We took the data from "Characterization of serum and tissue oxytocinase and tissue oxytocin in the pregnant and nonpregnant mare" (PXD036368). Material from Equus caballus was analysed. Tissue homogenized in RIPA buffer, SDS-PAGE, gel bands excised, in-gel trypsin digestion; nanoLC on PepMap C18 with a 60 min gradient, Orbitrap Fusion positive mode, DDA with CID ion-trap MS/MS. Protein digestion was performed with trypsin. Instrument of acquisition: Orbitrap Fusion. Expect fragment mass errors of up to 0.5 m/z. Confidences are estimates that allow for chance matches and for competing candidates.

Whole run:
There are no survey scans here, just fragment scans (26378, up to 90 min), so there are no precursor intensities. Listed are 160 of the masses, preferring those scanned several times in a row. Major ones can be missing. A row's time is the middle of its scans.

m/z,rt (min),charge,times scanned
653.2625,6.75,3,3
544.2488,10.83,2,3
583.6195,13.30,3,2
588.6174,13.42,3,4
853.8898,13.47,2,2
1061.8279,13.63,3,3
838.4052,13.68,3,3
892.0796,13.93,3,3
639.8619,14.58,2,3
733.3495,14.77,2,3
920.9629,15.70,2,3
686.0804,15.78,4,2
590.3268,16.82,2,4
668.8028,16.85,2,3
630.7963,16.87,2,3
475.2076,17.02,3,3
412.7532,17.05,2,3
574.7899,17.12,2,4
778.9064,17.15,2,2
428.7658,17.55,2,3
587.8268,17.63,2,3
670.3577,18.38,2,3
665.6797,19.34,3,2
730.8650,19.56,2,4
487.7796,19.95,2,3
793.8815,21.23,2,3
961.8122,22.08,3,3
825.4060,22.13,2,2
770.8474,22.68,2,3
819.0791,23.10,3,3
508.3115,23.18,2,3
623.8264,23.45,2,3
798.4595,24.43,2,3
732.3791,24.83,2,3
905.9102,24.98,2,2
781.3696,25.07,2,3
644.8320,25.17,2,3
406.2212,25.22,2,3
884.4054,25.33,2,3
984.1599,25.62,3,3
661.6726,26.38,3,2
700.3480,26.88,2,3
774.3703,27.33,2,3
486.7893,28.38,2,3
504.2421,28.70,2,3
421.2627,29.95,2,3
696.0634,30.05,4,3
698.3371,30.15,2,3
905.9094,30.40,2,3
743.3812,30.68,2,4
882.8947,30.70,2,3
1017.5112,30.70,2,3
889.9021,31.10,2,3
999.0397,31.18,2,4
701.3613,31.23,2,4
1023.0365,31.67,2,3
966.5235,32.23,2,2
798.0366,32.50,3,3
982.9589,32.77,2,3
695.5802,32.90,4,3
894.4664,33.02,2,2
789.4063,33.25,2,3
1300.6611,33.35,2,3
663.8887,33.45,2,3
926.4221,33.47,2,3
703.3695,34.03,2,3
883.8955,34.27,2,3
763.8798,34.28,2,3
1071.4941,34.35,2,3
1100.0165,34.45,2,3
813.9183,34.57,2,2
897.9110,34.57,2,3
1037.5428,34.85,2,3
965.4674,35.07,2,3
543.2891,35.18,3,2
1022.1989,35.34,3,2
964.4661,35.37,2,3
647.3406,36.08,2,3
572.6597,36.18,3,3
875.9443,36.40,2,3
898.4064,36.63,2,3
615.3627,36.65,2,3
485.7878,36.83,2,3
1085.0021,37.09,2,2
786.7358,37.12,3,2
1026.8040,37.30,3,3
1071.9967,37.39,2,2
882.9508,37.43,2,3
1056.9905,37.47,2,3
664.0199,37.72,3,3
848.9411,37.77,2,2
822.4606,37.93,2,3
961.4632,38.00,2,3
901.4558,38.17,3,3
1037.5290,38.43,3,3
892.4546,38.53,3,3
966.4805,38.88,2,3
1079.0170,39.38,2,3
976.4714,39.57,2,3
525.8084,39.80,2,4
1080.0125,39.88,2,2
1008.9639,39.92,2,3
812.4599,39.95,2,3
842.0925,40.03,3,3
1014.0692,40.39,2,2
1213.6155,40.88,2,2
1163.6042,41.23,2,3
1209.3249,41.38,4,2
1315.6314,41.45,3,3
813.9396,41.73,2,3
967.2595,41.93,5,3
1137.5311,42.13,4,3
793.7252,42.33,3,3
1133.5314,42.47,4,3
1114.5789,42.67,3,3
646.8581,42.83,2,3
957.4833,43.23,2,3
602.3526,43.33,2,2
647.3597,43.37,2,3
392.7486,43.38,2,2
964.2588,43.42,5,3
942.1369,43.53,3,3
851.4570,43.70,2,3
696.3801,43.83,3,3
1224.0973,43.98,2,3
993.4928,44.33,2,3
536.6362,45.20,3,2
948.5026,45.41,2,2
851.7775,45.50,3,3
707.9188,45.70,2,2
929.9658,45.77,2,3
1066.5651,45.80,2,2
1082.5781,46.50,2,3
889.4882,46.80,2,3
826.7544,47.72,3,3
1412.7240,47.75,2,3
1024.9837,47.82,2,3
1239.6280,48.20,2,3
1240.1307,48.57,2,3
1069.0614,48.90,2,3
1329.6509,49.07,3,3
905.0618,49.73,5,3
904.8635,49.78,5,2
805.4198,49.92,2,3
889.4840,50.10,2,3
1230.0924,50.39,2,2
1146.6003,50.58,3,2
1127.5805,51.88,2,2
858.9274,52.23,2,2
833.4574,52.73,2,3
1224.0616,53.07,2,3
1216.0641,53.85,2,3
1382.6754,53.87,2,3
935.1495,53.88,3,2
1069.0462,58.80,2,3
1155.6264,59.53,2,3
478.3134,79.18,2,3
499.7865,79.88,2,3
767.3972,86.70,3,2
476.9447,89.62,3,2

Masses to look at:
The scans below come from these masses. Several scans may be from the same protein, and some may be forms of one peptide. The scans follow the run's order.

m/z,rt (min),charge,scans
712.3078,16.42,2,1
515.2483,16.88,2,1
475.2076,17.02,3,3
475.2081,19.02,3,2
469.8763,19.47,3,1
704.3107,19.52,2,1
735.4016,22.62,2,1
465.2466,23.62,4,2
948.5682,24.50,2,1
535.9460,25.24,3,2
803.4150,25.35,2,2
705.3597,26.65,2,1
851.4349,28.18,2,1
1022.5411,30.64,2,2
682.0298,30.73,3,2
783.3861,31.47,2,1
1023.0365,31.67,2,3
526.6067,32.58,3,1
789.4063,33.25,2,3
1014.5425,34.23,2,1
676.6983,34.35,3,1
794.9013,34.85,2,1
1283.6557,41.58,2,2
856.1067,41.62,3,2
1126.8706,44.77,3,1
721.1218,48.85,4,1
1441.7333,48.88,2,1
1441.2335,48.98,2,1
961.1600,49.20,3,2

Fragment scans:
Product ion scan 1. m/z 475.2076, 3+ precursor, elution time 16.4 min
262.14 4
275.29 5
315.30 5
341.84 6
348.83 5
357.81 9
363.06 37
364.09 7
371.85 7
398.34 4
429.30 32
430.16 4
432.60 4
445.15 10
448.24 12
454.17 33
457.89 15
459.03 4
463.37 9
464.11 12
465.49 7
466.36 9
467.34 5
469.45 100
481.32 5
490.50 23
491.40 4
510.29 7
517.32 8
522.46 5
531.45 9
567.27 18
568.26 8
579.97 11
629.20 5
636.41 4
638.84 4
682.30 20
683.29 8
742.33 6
Top candidate: M(+15.99)C(+57.02)HPSIDGFTSR
Reliability: high, 99%
From: Carbamoyl-phosphate synthase [ammonia], mitochondrial (CPS1, A0A5F5PLR6)
Assignments: y2 = 262.14; y6++ = 341.84; y3 = 363.06; y3 isotope = 364.09; b6++ = 371.85; y7++ = 398.34; b7++ = 429.30; b3 = 445.15; b8++ = 457.89; precursor-H2O+++ = 469.45; y9++ = 490.50; y4 = 510.29; b9++ = 531.45; y5 = 567.27; y5 isotope = 568.26; b5 = 629.20; y11++ = 638.84; y6 = 682.30; y6 isotope = 683.29; b6 = 742.33

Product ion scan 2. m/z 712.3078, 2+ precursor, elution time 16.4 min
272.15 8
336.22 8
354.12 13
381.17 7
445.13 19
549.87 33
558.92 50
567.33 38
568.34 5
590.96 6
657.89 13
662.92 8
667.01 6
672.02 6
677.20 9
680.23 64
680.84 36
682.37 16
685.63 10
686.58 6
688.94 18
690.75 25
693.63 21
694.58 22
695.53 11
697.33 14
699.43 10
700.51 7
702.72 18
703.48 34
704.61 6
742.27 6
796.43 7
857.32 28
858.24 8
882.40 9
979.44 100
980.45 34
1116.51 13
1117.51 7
Same neutral mass as scan 1, at another charge and at about the same time. Shared peaks include that scan's b3, b6, y5 and y6.
Top candidate: M(+15.99)C(+57.02)HPSIDGFTSR
Reliability: fairly high, 90%
From: Carbamoyl-phosphate synthase [ammonia], mitochondrial (CPS1, A0A5F5PLR6)
Assignments: b3 = 445.13; y10-H2O++ = 549.87; y10++ = 558.92; y5 = 567.33; y5 isotope = 568.34; y6 = 682.37; precursor-H2O++ = 703.48; b6 = 742.27; b7 = 857.32; b7 isotope = 858.24; y8 = 882.40; y9 = 979.44; y9 isotope = 980.45; y10 = 1116.51; y10 isotope = 1117.51

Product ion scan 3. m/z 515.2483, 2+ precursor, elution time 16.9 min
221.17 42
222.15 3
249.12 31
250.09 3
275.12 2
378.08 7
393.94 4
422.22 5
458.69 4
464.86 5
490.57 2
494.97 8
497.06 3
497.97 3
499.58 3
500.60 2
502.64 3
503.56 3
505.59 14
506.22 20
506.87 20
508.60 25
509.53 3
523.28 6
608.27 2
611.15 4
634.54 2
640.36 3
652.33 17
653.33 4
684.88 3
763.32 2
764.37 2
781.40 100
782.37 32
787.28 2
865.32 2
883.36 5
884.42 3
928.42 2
Top candidate: TFEETFQK
Reliability: high, 99%
From: Carbamoyl-phosphate synthase [ammonia], mitochondrial (CPS1, A0A5F5PLR6)
Assignments: a2 = 221.17; b2 = 249.12; y2 = 275.12; b3 = 378.08; y3 = 422.22; y7++ = 464.86; y4 = 523.28; b5 = 608.27; y5 = 652.33; y5 isotope = 653.33; y6-H2O = 763.32; y6 = 781.40; y6 isotope = 782.37; b7-H2O = 865.32; b7 = 883.36; b7 isotope = 884.42; y7 = 928.42

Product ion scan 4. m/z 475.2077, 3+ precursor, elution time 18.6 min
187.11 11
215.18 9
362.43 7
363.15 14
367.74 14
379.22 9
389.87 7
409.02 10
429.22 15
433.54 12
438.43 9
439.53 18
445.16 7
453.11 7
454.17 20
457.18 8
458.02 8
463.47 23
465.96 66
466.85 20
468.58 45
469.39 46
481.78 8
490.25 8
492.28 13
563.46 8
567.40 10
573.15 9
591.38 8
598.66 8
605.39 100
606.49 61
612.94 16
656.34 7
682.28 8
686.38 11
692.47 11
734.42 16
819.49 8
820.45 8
The same neutral mass as scan 2, at another charge, but 2 min later. Recurring here: scan 2's b3, y5 and y6.
Top candidate: M(+15.99)C(+57.02)HPSIDGFTSR
Reliability: fairly high, 90%
From: Carbamoyl-phosphate synthase [ammonia], mitochondrial (CPS1, A0A5F5PLR6)
Assignments: y3 = 363.15; b7++ = 429.22; b3 = 445.16; b8++ = 458.02; precursor-H2O+++ = 469.39; y9++ = 490.25; y4-H2O = 492.28; y5 = 567.40; y6 = 682.28

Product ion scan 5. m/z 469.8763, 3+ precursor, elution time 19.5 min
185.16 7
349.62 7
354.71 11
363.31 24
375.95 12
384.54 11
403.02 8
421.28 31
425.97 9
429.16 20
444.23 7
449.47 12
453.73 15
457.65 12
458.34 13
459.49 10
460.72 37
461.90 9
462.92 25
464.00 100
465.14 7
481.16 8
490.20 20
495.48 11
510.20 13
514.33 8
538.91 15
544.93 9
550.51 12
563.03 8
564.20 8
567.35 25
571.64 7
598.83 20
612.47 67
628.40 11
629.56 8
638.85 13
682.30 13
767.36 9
Compared with scan 1, the neutral mass is about 15.99 Da lighter. The peaks in common include scan 1's y3, y4, y5, y6, y9++ and y11++. Shifted by that mass, divided by the ion's charge: that scan's b3 to 429.16, b7++ to 421.28.
Top candidate: MC(+57.02)HPSIDGFTSR
Reliability: high, 99%
From: Carbamoyl-phosphate synthase [ammonia], mitochondrial (CPS1, A0A5F5PLR6)
Assignments: b6-H2O++ = 354.71; y3 = 363.31; b7++ = 421.28; b3 = 429.16; precursor-H2O+++ = 464.00; y9++ = 490.20; y4 = 510.20; b9-H2O++ = 514.33; y5 = 567.35; y11++ = 638.85; y6 = 682.30

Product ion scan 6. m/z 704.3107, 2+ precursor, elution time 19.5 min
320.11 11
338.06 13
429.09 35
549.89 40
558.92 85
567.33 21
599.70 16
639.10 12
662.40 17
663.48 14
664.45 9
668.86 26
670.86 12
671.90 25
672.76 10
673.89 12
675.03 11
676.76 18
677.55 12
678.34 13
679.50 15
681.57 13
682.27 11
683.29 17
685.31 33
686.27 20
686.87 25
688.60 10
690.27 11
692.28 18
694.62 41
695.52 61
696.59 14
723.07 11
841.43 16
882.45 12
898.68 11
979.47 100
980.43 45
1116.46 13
Same neutral mass as scan 5, in a different charge state and at about the same time. The peaks in common include scan 5's b3, y5, y6 and y11++.
Top candidate: MC(+57.02)HPSIDGFTSR
Reliability: high, 99%
From: Carbamoyl-phosphate synthase [ammonia], mitochondrial (CPS1, A0A5F5PLR6)
Assignments: b3 = 429.09; y10-H2O++ = 549.89; y10++ = 558.92; y5 = 567.33; y11++ = 639.10; y6 = 682.27; precursor-H2O++ = 695.52; b7 = 841.43; y8 = 882.45; y9 = 979.47; y9 isotope = 980.43; y10 = 1116.46

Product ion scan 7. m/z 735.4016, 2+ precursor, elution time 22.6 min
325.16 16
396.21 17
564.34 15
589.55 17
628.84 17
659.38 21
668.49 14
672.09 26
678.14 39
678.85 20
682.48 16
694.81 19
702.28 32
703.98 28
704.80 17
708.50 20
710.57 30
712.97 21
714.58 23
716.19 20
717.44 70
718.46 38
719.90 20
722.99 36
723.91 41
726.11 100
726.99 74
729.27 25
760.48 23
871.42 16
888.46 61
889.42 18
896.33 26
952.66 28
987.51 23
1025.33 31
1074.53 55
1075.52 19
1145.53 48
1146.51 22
Top candidate: PNIASVQTNEVGIK
Reliability: fairly high, 90%
From: Carbamoyl-phosphate synthase [ammonia], mitochondrial (CPS1, A0A5F5PLR6)
Assignments: b3 = 325.16; b4 = 396.21; b6-H2O = 564.34; y6 = 659.38; precursor-H2O++ = 726.11; y7 = 760.48; y8-NH3 = 871.42; y8 = 888.46; y8 isotope = 889.42; y9 = 987.51; y10 = 1074.53; y10 isotope = 1075.52; y11 = 1145.53; y11 isotope = 1146.51

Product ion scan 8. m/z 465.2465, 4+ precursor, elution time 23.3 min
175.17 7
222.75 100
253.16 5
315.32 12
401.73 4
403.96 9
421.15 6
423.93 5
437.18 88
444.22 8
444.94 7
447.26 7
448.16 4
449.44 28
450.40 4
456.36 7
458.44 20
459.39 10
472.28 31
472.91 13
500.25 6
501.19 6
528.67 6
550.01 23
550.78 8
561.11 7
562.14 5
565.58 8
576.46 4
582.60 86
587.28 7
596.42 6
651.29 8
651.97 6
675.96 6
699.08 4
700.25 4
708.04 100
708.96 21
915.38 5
Top candidate: LPM(+15.99)NKEWPSSLDLRR
Reliability: high, 98%
From: Carbamoyl-phosphate synthase [ammonia], mitochondrial (CPS1, A0A5F5PLR6)
Assignments: y1 = 175.17; y3++ = 222.75; y8+++ = 315.32; y7++ = 423.93; b7-H2O++ = 449.44; b7++ = 458.44; b4 or y8++ = 472.28; y13+++ or b9++ = 550.01; y9++ = 565.58; y14+++ = 582.60; b12++ = 708.04; b7 = 915.38

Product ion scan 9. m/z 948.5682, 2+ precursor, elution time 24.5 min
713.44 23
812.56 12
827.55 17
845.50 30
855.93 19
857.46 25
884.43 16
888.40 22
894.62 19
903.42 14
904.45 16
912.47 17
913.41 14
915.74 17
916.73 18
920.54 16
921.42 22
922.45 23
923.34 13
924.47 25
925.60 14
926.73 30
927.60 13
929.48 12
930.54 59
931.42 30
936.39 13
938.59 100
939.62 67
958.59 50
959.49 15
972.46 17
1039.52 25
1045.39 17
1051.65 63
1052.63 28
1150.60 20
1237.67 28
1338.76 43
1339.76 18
Top candidate: GKGTTITSVLPKPALVASR
Reliability: high, 99%
From: Carbamoyl-phosphate synthase [ammonia], mitochondrial (CPS1, A0A5F5PLR6)
Assignments: y7 = 713.44; y16++ or b9-H2O = 827.55; b9 = 845.50; y9-H2O or y18++ = 920.54; y9 = 938.59; b10 = 958.59; b10 isotope = 959.49; y10 = 1051.65; y10 isotope = 1052.63; y11 = 1150.60; y12 = 1237.67; y13 = 1338.76; y13 isotope = 1339.76

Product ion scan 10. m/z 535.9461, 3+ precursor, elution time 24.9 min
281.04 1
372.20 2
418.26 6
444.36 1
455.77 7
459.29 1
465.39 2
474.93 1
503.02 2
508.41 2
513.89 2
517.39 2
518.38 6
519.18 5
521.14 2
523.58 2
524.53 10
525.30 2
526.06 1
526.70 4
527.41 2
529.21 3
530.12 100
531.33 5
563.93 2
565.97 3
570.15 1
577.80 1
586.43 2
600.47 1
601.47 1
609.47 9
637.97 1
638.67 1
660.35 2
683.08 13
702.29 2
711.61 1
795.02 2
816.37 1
Top candidate: QLFSDKLNEINER
Reliability: high, 99%
From: Carbamoyl-phosphate synthase [ammonia], mitochondrial (CPS1, A0A5F5PLR6)
Assignments: y3 = 418.26; y11+++ = 455.77; y8++ = 508.41; precursor-H2O+++ = 530.12; y9++ = 565.97; y10++ = 609.47; y11++ = 683.08

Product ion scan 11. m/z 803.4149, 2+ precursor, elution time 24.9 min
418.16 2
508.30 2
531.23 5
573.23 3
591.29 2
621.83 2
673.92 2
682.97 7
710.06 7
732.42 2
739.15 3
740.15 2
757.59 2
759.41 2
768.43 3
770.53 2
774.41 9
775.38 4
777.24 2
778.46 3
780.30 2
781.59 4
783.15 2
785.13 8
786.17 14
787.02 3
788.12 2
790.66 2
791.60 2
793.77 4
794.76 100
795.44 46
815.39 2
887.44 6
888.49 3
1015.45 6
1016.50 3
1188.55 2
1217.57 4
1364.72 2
Same neutral mass as scan 10, in a different charge state and at about the same time. Recurring here: scan 10's y3, y8++ and y11++.
Top candidate: QLFSDKLNEINER
Reliability: high, 99%
From: Carbamoyl-phosphate synthase [ammonia], mitochondrial (CPS1, A0A5F5PLR6)
Assignments: y3 = 418.16; y8++ = 508.30; y4 = 531.23; b5-H2O = 573.23; b5 = 591.29; y11++ = 682.97; y6 = 774.41; y6 isotope = 775.38; precursor-H2O++ = 794.76; b7-NH3 = 815.39; y7 = 887.44; y7 isotope = 888.49; y8 = 1015.45; y8 isotope = 1016.50; b10 = 1188.55; y10 = 1217.57; y11 = 1364.72

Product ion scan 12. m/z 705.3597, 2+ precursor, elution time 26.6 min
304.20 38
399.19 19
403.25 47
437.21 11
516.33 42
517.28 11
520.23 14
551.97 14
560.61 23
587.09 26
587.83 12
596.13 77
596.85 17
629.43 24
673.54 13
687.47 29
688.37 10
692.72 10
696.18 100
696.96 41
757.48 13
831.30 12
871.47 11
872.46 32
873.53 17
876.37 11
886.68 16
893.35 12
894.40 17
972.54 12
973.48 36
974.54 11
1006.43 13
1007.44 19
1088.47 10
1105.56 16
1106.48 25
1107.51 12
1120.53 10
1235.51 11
Top candidate: AFAM(+15.99)TN(+0.98)QILVER
Reliability: fairly high, 95%
From: Carbamoyl-phosphate synthase [ammonia], mitochondrial (CPS1, A0A5F5PLR6)
Assignments: y2 = 304.20; y3 = 403.25; b4 = 437.21; y4 = 516.33; y4 isotope = 517.28; b5-H2O = 520.23; y9-H2O++ = 551.97; y10++ = 596.13; y5 = 629.43; precursor-H2O++ = 696.18; y6 = 757.48; y7 = 872.46; y7 isotope = 873.53; b8-H2O = 876.37; b8 = 894.40; y8 = 973.48; y8 isotope = 974.54; b9 = 1007.44; b10-H2O = 1088.47; b10 = 1106.48; b10 isotope = 1107.51; y9 = 1120.53; b11 = 1235.51

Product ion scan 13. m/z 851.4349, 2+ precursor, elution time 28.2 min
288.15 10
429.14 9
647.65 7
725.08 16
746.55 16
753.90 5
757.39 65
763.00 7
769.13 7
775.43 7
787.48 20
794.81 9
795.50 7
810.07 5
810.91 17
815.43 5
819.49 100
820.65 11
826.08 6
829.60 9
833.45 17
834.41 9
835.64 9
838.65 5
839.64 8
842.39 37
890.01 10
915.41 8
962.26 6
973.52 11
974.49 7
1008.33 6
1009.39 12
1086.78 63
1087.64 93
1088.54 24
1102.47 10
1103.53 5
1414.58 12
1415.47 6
Top candidate: LPM(+15.99)NKEWPSSLDLR
Reliability: fairly high, 90%
From: Carbamoyl-phosphate synthase [ammonia], mitochondrial (CPS1, A0A5F5PLR6)
Assignments: y2 = 288.15; y12++ = 746.55; y7 = 787.48; y13++ = 794.81; precursor-H2O++ = 842.39; b7 = 915.41; y8 = 973.52; y8 isotope = 974.49; y9 = 1102.47; y9 isotope = 1103.53; b12 = 1414.58; b12 isotope = 1415.47

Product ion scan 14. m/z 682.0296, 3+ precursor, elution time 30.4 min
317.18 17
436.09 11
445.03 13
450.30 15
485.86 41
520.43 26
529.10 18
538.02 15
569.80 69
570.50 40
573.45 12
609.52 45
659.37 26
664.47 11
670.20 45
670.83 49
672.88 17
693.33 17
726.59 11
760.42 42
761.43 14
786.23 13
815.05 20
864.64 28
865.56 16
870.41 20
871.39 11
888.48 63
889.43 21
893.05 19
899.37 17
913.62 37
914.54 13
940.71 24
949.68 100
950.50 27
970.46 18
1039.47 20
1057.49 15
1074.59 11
Relative to scan 7, the neutral mass is about 574.28 Da heavier. The peaks in common include scan 7's y6, y7, y8 and y10. Shifted by that mass: scan 7's b3 to 899.37 (b8 here), b4 to 970.46 (b9 here).
Top candidate: TVLM(+15.99)NPNIASVQTNEVGIK
Reliability: high, 99%
From: Carbamoyl-phosphate synthase [ammonia], mitochondrial (CPS1, A0A5F5PLR6)
Assignments: y3 = 317.18; b9++ = 485.86; b10-H2O++ = 520.43; y10++ = 538.02; b11-H2O++ = 569.80; y11++ = 573.45; y6 = 659.37; b13++ = 693.33; y7 = 760.42; y7 isotope = 761.43; b7 = 786.23; b15++ = 815.05; b16++ = 864.64; y8-H2O = 870.41; y8 = 888.48; y8 isotope = 889.43; b17++ = 893.05; b8 = 899.37; y17-H2O++ = 913.62; b18-H2O++ = 940.71; b18++ = 949.68; b9 = 970.46; b10-H2O = 1039.47; b10 = 1057.49; y10 = 1074.59

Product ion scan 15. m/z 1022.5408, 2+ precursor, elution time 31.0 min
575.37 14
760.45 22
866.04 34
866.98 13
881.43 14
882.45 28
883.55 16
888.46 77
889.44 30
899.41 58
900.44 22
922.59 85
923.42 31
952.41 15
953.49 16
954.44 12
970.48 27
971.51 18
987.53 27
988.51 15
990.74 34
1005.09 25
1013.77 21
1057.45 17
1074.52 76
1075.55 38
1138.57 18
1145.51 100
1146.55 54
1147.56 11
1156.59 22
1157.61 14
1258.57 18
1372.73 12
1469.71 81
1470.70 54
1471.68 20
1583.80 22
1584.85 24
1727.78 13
The same neutral mass as scan 14, in a different charge state. Recurring here: that scan's b8, b9, b10, y7, y8 and y10.
Top candidate: TVLM(+15.99)NPNIASVQTNEVGIK
Reliability: high, 99%
From: Carbamoyl-phosphate synthase [ammonia], mitochondrial (CPS1, A0A5F5PLR6)
Assignments: b5 = 575.37; y7 = 760.45; y16++ = 866.04; b8-H2O = 881.43; b8-NH3 = 882.45; b8-NH3 isotope = 883.55; y8 = 888.46; y8 isotope = 889.44; b8 = 899.41; b8 isotope = 900.44; y17++ = 922.59; b9-H2O = 952.41; b9-NH3 = 953.49; b9-NH3 isotope = 954.44; b9 = 970.48; b9 isotope = 971.51; y9 = 987.53; y9 isotope = 988.51; precursor-H2O++ = 1013.77; b10 = 1057.45; y10 = 1074.52; y10 isotope = 1075.55; b11-H2O = 1138.57; y11 = 1145.51; y11 isotope = 1146.55; b11 = 1156.59; b11 isotope = 1157.61; y12 = 1258.57; y13 = 1372.73; y14 = 1469.71; y14 isotope = 1470.70; y15 = 1583.80; y15 isotope = 1584.85; b16 = 1727.78

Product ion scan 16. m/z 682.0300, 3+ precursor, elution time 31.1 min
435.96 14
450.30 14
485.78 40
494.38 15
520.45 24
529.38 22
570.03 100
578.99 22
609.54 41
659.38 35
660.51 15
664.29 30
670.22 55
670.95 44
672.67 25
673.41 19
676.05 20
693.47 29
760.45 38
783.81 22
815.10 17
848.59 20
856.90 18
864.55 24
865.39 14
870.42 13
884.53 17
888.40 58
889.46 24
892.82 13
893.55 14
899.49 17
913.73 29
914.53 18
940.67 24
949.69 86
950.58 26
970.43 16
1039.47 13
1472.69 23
The same neutral mass as scan 15, in a different charge state and at about the same time. Shared peaks include scan 15's b8, b9, y7 and y8.
Top candidate: TVLM(+15.99)NPNIASVQTNEVGIK
Reliability: fairly high, 90%
From: Carbamoyl-phosphate synthase [ammonia], mitochondrial (CPS1, A0A5F5PLR6)
Assignments: b8++ = 450.30; b9++ = 485.78; y9++ = 494.38; b10-H2O++ = 520.45; b11-H2O++ = 570.03; b11++ = 578.99; y6 = 659.38; y6 isotope = 660.51; precursor-H2O+++ = 676.05; b13++ = 693.47; y7 = 760.45; b15++ = 815.10; y16-H2O++ = 856.90; b16++ = 864.55; y8-H2O = 870.42; y8 = 888.40; y8 isotope = 889.46; b17++ = 892.82; b8 = 899.49; y17-H2O++ = 913.73; b18-H2O++ = 940.67; b18++ = 949.69; b9 = 970.43; b10-H2O = 1039.47

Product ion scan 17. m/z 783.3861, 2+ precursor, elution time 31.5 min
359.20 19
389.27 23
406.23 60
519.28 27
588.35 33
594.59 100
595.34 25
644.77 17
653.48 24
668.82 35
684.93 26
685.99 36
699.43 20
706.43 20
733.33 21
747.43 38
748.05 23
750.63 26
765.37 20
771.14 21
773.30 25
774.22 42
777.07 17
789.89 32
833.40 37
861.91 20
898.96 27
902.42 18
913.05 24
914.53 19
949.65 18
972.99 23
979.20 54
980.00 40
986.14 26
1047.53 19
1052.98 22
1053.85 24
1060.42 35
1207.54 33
Top candidate: SAYALGGLGSGLC(+57.02)PDK
Reliability: fairly high, 90%
From: Carbamoyl-phosphate synthase [ammonia], mitochondrial (CPS1, A0A5F5PLR6)
Assignments: y3 = 359.20; y4 = 519.28; b8 = 733.33; precursor-H2O++ = 774.22; y8 = 833.40; b12 = 1047.53; y11 = 1060.42; b13 = 1207.54

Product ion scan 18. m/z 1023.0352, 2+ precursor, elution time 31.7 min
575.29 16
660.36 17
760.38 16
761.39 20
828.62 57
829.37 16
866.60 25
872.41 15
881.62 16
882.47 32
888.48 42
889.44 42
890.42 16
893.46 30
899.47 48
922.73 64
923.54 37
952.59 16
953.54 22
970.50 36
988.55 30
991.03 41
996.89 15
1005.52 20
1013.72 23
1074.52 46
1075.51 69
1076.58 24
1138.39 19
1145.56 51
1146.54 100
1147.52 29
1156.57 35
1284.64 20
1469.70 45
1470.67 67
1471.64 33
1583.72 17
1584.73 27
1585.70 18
Compared with scan 15, the neutral mass is about 0.99 Da heavier. The peaks in common include that scan's b5, b8, b9 and b11.
Top candidate: TVLM(+15.99)NPNIASVQTN(+0.98)EVGIK
Reliability: fairly high, 90%
From: Carbamoyl-phosphate synthase [ammonia], mitochondrial (CPS1, A0A5F5PLR6)
Assignments: b5 = 575.29; y6 = 660.36; y7 = 761.39; y16++ = 866.60; y8-NH3 = 872.41; b8-NH3 = 882.47; y8 = 889.44; y8 isotope = 890.42; b8 = 899.47; b9-NH3 = 953.54; b9 = 970.50; y9 = 988.55; y10 = 1075.51; y10 isotope = 1076.58; y11 = 1146.54; y11 isotope = 1147.52; b11 = 1156.57; b12 = 1284.64; y14 = 1470.67; y14 isotope = 1471.64; y15 = 1584.73; y15 isotope = 1585.70

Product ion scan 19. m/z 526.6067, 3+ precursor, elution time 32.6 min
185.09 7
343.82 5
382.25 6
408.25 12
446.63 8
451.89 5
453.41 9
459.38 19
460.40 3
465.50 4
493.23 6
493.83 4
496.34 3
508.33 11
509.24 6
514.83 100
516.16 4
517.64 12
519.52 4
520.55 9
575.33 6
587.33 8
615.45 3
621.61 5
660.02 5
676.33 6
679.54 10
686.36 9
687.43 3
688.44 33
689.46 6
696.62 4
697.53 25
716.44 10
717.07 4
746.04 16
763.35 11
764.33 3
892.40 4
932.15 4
Top candidate: IAPSFAVESTEDALK
Reliability: high, 99%
From: Carbamoyl-phosphate synthase [ammonia], mitochondrial (CPS1, A0A5F5PLR6)
Assignments: b2 = 185.09; b7++ = 343.82; y7++ = 382.25; b8++ = 408.25; y8++ = 446.63; b9++ = 451.89; b10-H2O++ = 493.23; y9++ = 496.34; b5 = 516.16; precursor-H2O+++ = 520.55; y5 = 575.33; b6 = 587.33; b12-H2O++ = 615.45; b13++ = 660.02; y6 = 676.33; b7 = 686.36; b7 isotope = 687.43; y13-H2O++ = 688.44; y13++ = 697.53; b14++ = 716.44; y7 = 763.35; y7 isotope = 764.33; y8 = 892.40

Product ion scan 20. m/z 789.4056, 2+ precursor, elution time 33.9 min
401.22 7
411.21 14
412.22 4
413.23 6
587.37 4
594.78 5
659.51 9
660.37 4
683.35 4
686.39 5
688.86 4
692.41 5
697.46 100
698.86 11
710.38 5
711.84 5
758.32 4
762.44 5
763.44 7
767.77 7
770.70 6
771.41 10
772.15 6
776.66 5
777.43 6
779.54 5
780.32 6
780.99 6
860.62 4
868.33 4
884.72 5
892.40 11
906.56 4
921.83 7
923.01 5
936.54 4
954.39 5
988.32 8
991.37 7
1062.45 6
Same neutral mass as scan 19, in a different charge state. Shared peaks include scan 19's b6, b7, y7, y8 and y13++.
Top candidate: IAPSFAVESTEDALK
Reliability: fairly high, 90%
From: Carbamoyl-phosphate synthase [ammonia], mitochondrial (CPS1, A0A5F5PLR6)
Assignments: b6 = 587.37; b7 = 686.39; y13++ = 697.46; y7 = 763.44; y8 = 892.40; y9 = 991.37; y10 = 1062.45

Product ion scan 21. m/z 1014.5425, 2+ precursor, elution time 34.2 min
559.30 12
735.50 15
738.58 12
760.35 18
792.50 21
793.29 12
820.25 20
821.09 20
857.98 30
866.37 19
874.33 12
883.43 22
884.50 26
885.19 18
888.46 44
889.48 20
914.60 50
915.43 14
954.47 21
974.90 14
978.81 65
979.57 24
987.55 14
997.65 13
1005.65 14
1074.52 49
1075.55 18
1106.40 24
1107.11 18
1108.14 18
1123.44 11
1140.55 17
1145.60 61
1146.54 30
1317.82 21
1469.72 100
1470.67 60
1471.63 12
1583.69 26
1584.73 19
Against scan 14, the neutral mass is about 16.00 Da lighter. Shared peaks include scan 14's y7, y8 and y10. Moved by the same mass: scan 14's b8 to 883.43, b9 to 954.47.
Top candidate: TVLMNPNIASVQTNEVGIK
Reliability: high, 99%
From: Carbamoyl-phosphate synthase [ammonia], mitochondrial (CPS1, A0A5F5PLR6)
Assignments: b5 = 559.30; y14++ = 735.50; y7 = 760.35; y15++ = 792.50; y16++ = 857.98; b8-NH3 = 866.37; b8 = 883.43; y8 = 888.46; y8 isotope = 889.48; y17++ = 914.60; b9 = 954.47; y9 = 987.55; precursor-H2O++ = 1005.65; y10 = 1074.52; y10 isotope = 1075.55; b11-NH3 = 1123.44; b11 = 1140.55; y11 = 1145.60; y11 isotope = 1146.54; y14 = 1469.72; y14 isotope = 1470.67; y15 = 1583.69; y15 isotope = 1584.73

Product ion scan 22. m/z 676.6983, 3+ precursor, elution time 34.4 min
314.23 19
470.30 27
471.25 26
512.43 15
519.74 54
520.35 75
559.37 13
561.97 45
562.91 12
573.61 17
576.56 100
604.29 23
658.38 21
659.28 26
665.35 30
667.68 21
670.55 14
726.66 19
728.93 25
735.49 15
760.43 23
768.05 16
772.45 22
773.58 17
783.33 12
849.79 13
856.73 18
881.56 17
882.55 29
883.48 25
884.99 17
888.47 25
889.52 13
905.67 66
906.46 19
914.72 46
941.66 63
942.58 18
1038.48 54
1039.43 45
Same neutral mass as scan 21, at another charge and at about the same time. The peaks in common include that scan's b5, y7, y8, y14++ and y17++.
Top candidate: TVLMNPNIASVQTNEVGIK
Reliability: fairly high, 90%
From: Carbamoyl-phosphate synthase [ammonia], mitochondrial (CPS1, A0A5F5PLR6)
Assignments: b3 = 314.23; b10-H2O++ = 512.43; b5 = 559.37; b11-H2O++ = 561.97; y11++ = 573.61; y6 = 659.28; y14++ = 735.49; y7 = 760.43; b16++ = 856.73; b17++ = 884.99; y8 = 888.47; y8 isotope = 889.52; y17-H2O++ = 905.67; y17++ = 914.72; b18++ = 941.66

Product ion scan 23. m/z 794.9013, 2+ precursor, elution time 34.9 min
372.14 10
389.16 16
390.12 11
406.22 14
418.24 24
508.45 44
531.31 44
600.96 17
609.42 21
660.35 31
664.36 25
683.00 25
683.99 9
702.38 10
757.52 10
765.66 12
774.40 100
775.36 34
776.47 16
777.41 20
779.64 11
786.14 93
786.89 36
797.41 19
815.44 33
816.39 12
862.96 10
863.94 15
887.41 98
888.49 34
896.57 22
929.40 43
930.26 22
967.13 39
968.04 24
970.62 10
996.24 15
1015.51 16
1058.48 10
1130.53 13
Compared with scan 11, this peptide measures about 17.03 Da lighter. Shared peaks include that scan's y3, y4, y6, y7, y8, y8++ and y11++.
Top candidate: (-17.03)-QLFSDKLNEINER
Reliability: high, 99%
From: Carbamoyl-phosphate synthase [ammonia], mitochondrial (CPS1, A0A5F5PLR6)
Assignments: b3 = 372.14; y3 = 418.24; y8++ = 508.45; y4 = 531.31; y10++ = 609.42; y5 = 660.35; y11++ = 683.00; b6 = 702.38; y6 = 774.40; y6 isotope = 775.36; precursor-H2O++ = 786.14; b7-H2O = 797.41; b7 = 815.44; b7 isotope = 816.39; y7 = 887.41; y7 isotope = 888.49; b8 = 929.40; b8 isotope = 930.26; y8 = 1015.51; b9 = 1058.48; y9 = 1130.53

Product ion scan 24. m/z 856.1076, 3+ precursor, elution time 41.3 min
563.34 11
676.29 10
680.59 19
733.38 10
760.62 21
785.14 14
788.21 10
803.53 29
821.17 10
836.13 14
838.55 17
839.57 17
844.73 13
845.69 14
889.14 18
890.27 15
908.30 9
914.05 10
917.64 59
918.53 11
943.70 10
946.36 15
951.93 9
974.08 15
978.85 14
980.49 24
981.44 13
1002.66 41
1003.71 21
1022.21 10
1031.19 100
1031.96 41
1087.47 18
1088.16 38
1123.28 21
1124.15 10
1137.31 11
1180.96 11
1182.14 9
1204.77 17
Top candidate: SAYALGGLGSGLC(+57.02)PDKETLLDLSTK
Reliability: high, 99%
From: Carbamoyl-phosphate synthase [ammonia], mitochondrial (CPS1, A0A5F5PLR6)
Assignments: y5 or b6 = 563.34; y6 = 676.29; y12++ = 680.59; b8 = 733.38; y13++ = 760.62; y15++ = 845.69; y16++ = 889.14; y17++ = 917.64; b19++ = 946.36; y18++ = 974.08; y19++ or b20++ = 1002.66; y20++ = 1031.19; y21++ = 1087.47; y22++ = 1123.28; y23++ = 1204.77

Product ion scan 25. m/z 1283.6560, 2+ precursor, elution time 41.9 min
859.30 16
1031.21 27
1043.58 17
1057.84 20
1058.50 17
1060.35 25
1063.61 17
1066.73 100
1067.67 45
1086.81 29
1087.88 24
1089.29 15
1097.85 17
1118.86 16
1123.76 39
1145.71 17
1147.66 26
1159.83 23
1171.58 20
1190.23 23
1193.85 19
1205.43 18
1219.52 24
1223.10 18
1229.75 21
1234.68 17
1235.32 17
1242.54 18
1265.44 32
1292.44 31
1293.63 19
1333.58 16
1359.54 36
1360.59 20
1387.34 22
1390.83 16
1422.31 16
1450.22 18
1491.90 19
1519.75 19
Top candidate: SAYALGGLGSGLC(+57.02)PDKETLLDLSTK
Reliability: fairly high, 90%
From: Carbamoyl-phosphate synthase [ammonia], mitochondrial (CPS1, A0A5F5PLR6)
Assignments: b10-H2O = 859.30; y20++ = 1031.21; y10 = 1147.66; y12 = 1359.54; y12 isotope = 1360.59; y13 = 1519.75

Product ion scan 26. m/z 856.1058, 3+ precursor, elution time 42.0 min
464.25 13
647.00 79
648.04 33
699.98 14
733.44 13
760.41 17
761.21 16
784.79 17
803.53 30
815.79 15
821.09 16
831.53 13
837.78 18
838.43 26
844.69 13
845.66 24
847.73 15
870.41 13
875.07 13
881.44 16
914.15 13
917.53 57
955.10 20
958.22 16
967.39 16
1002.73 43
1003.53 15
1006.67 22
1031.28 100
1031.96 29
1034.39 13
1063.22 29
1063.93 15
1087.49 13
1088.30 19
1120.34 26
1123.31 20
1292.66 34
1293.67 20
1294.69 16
The same precursor as scan 24. Recurring here: that scan's b8, y13++, y15++, y17++, y20++, y21++ and y22++.
Top candidate: SAYALGGLGSGLC(+57.02)PDKETLLDLSTK
Reliability: fairly high, 90%
From: Carbamoyl-phosphate synthase [ammonia], mitochondrial (CPS1, A0A5F5PLR6)
Assignments: b8 = 733.44; y13++ = 760.41; y23+++ = 803.53; y15++ = 845.66; y17++ = 917.53; y19++ or b20++ = 1002.73; y20++ = 1031.28; y21++ = 1087.49; y22++ = 1123.31

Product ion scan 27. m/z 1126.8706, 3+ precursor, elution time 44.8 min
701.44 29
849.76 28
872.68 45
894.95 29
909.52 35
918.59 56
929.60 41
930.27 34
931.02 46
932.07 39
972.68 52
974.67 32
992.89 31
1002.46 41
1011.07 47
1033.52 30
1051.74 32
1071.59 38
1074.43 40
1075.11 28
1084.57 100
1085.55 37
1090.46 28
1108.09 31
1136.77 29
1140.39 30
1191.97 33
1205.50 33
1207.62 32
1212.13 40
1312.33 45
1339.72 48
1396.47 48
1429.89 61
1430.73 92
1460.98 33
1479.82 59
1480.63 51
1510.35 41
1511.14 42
Top candidate: HLGIVGEC(+47.98)NIQFALHPTSM(+15.99)EYC(+57.02)IIEVNAR
Reliability: very low, 30%
Also possible: another sequence or form - medium, 70%
From: Carbamoyl-phosphate synthase [ammonia], mitochondrial (CPS1, A0A5F5PLR6), if the peptide is right
Assignments: y6 = 701.44; y14++ or b22-H2O+++ = 849.76; y15++ = 918.59; y8 = 974.67; y18-H2O++ = 1075.11; b10 = 1084.57; b10 isotope = 1085.55; b23++ = 1339.72; b24++ = 1396.47; b13 = 1430.73; b25++ = 1460.98; y25++ = 1479.82; b26++ = 1510.35

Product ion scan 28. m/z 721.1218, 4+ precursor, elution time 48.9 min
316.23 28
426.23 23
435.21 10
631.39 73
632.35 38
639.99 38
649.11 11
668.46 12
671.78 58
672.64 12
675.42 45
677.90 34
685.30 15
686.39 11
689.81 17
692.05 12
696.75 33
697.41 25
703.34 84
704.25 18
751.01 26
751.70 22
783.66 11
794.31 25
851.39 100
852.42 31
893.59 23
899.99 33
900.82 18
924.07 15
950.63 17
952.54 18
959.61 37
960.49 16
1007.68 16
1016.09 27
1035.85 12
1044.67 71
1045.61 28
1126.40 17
Top candidate: IAPSFAVESTEDALKAADTIGYPVM(+15.99)IR
Reliability: fairly high, 90%
From: Carbamoyl-phosphate synthase [ammonia], mitochondrial (CPS1, A0A5F5PLR6)
Assignments: y5++ = 316.23; y7++ = 426.23; y3 = 435.21; y5 = 631.39; y5 isotope = 632.35; b7-H2O = 668.46; y19+++ = 689.81; y6 = 794.31; y7 = 851.39; y7 isotope = 852.42; y25+++ or b18-H2O++ = 899.99; b19-H2O++ = 950.63; b19++ = 959.61; b20++ = 1016.09; b21++ = 1044.67; b22++ = 1126.40

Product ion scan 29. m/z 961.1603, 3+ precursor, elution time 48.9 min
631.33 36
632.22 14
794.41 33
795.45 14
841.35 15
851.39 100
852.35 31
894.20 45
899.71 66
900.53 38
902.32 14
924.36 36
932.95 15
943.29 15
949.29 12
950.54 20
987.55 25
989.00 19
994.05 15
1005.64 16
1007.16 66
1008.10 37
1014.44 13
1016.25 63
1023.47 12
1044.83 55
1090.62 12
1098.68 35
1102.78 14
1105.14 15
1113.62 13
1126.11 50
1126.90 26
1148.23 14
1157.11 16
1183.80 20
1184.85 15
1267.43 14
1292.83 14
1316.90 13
The same neutral mass as scan 28, in a different charge state and at about the same time. Recurring here: that scan's b20++, b21++, b22++, y5, y6 and y7.
Top candidate: IAPSFAVESTEDALKAADTIGYPVM(+15.99)IR
Reliability: fairly high, 90%
From: Carbamoyl-phosphate synthase [ammonia], mitochondrial (CPS1, A0A5F5PLR6)
Assignments: y5 = 631.33; y5 isotope = 632.22; y6 = 794.41; y6 isotope = 795.45; y7 = 851.39; y7 isotope = 852.35; b9 = 902.32; b19-H2O++ = 950.54; b20-H2O++ = 1007.16; b20++ = 1016.25; b21++ = 1044.83; y20++ = 1098.68; b22++ = 1126.11; y21++ = 1148.23; y22++ = 1183.80

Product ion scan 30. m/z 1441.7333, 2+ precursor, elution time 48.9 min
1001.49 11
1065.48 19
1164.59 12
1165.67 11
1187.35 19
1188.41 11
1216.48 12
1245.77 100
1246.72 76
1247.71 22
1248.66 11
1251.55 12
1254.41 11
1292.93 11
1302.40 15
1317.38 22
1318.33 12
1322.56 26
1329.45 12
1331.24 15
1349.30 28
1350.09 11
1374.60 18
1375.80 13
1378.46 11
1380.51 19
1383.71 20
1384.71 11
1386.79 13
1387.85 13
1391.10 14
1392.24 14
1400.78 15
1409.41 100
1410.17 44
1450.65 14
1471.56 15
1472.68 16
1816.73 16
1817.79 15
Top candidate: IAPSFAVESTEDALKAADTIGYPVM(+15.99)IR with an M+1 precursor
Reliability: medium, 75%
Also possible: IAPSFAVESTEDALKAADTIGYP(+15.99)VMIR with an M+1 precursor - very low, 15%
From: Carbamoyl-phosphate synthase [ammonia], mitochondrial (CPS1, A0A5F5PLR6)
Assignments, assuming the first: y9 = 1065.48; y11 = 1251.55; y12 = 1322.56; y25++ = 1349.30; y13 = 1450.65; b18 = 1816.73; b18 isotope = 1817.79

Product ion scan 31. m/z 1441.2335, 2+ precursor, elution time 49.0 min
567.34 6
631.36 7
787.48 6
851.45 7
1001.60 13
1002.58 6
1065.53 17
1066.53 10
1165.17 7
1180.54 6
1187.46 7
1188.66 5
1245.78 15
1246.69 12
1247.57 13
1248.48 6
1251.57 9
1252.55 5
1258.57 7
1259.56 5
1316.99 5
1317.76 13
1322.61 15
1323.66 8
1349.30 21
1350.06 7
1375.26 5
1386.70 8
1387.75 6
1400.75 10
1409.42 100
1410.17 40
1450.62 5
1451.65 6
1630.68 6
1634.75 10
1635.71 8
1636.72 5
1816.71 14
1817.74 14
Top candidate: IAPSFAVESTEDALKAADTIGYPVM(+15.99)IR
Reliability: fairly high, 90%
From: Carbamoyl-phosphate synthase [ammonia], mitochondrial (CPS1, A0A5F5PLR6)
Assignments: y5 = 631.36; a8 = 787.48; y7 = 851.45; y9 = 1065.53; y9 isotope = 1066.53; y10 = 1180.54; b12 = 1247.57; b12 isotope = 1248.48; y11 = 1251.57; y11 isotope = 1252.55; y12 = 1322.61; y12 isotope = 1323.66; y25++ = 1349.30; y13 = 1450.62; b16 = 1630.68; y15 = 1634.75; y15 isotope = 1635.71; b18 = 1816.71; b18 isotope = 1817.74

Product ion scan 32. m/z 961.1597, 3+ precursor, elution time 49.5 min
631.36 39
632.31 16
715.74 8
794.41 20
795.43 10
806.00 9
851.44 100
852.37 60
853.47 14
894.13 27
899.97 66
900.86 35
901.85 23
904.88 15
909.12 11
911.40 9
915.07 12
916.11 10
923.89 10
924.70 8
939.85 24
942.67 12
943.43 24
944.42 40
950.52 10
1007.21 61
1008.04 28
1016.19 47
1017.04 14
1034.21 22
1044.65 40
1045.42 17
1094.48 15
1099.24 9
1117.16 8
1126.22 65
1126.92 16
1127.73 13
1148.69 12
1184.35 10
The same neutral mass as scan 28, in a different charge state. Shared peaks include scan 28's b20++, b21++, b22++, y5, y6 and y7.
Top candidate: IAPSFAVESTEDALKAADTIGYPVM(+15.99)IR
Reliability: low, 60%
Also possible: another sequence or form - low, 40%
From: Carbamoyl-phosphate synthase [ammonia], mitochondrial (CPS1, A0A5F5PLR6), if the peptide is right
Assignments: y5 = 631.36; y5 isotope = 632.31; y6 = 794.41; y6 isotope = 795.43; y7 = 851.44; y7 isotope = 852.37; y25+++ or b18-H2O++ = 899.97; b18++ = 909.12; y17++ = 939.85; b19-H2O++ = 950.52; b20-H2O++ = 1007.21; b20++ = 1016.19; y19++ = 1034.21; b21++ = 1044.65; b22-H2O++ = 1117.16; b22++ = 1126.22

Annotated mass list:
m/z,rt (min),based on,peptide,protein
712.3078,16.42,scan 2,M(+15.99)C(+57.02)HPSIDGFTSR,CPS1
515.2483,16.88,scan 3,TFEETFQK,CPS1
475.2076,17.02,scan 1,M(+15.99)C(+57.02)HPSIDGFTSR,CPS1
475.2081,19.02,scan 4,M(+15.99)C(+57.02)HPSIDGFTSR,CPS1
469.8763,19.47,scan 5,MC(+57.02)HPSIDGFTSR,CPS1
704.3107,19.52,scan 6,MC(+57.02)HPSIDGFTSR,CPS1
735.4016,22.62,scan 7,PNIASVQTNEVGIK,CPS1
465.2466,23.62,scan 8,LPM(+15.99)NKEWPSSLDLRR,CPS1
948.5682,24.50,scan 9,GKGTTITSVLPKPALVASR,CPS1
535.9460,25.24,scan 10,QLFSDKLNEINER,CPS1
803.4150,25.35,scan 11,QLFSDKLNEINER,CPS1
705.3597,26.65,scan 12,AFAM(+15.99)TN(+0.98)QILVER,CPS1
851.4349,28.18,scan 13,LPM(+15.99)NKEWPSSLDLR,CPS1
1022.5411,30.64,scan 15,TVLM(+15.99)NPNIASVQTNEVGIK,CPS1
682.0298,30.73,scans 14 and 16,TVLM(+15.99)NPNIASVQTNEVGIK,CPS1
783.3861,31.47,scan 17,SAYALGGLGSGLC(+57.02)PDK,CPS1
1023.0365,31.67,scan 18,TVLM(+15.99)NPNIASVQTN(+0.98)EVGIK,CPS1
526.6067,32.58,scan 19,IAPSFAVESTEDALK,CPS1
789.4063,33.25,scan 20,IAPSFAVESTEDALK,CPS1
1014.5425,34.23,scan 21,TVLMNPNIASVQTNEVGIK,CPS1
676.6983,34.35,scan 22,TVLMNPNIASVQTNEVGIK,CPS1
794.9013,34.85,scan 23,(-17.03)-QLFSDKLNEINER,CPS1
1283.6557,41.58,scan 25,SAYALGGLGSGLC(+57.02)PDKETLLDLSTK,CPS1
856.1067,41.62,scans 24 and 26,SAYALGGLGSGLC(+57.02)PDKETLLDLSTK,CPS1
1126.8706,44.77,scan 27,HLGIVGEC(+47.98)NIQFALHPTSM(+15.99)EYC(+57.02)IIEVNAR (only a guess),"CPS1, if the peptide is right"
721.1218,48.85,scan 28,IAPSFAVESTEDALKAADTIGYPVM(+15.99)IR,CPS1
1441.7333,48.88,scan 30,IAPSFAVESTEDALKAADTIGYPVM(+15.99)IR with an M+1 precursor (site uncertain),CPS1
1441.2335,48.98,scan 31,IAPSFAVESTEDALKAADTIGYPVM(+15.99)IR,CPS1
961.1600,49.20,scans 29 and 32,IAPSFAVESTEDALKAADTIGYPVM(+15.99)IR,CPS1

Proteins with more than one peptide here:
- Scans 1, 2, 3, 4, 5, 6, 7, 8, 9, 10, 11, 12, 13, 14, 15, 16, 17, 18, 19, 20, 21, 22, 23, 24, 25, 26, 28, 29, 30 and 31: 13 peptides of Carbamoyl-phosphate synthase [ammonia], mitochondrial (CPS1, A0A5F5PLR6). These scans cover residues 417-435, 475-493, 564-640, 820-827 and 831-857 of its 1516 residues. Scans 27 and 32 may belong here too.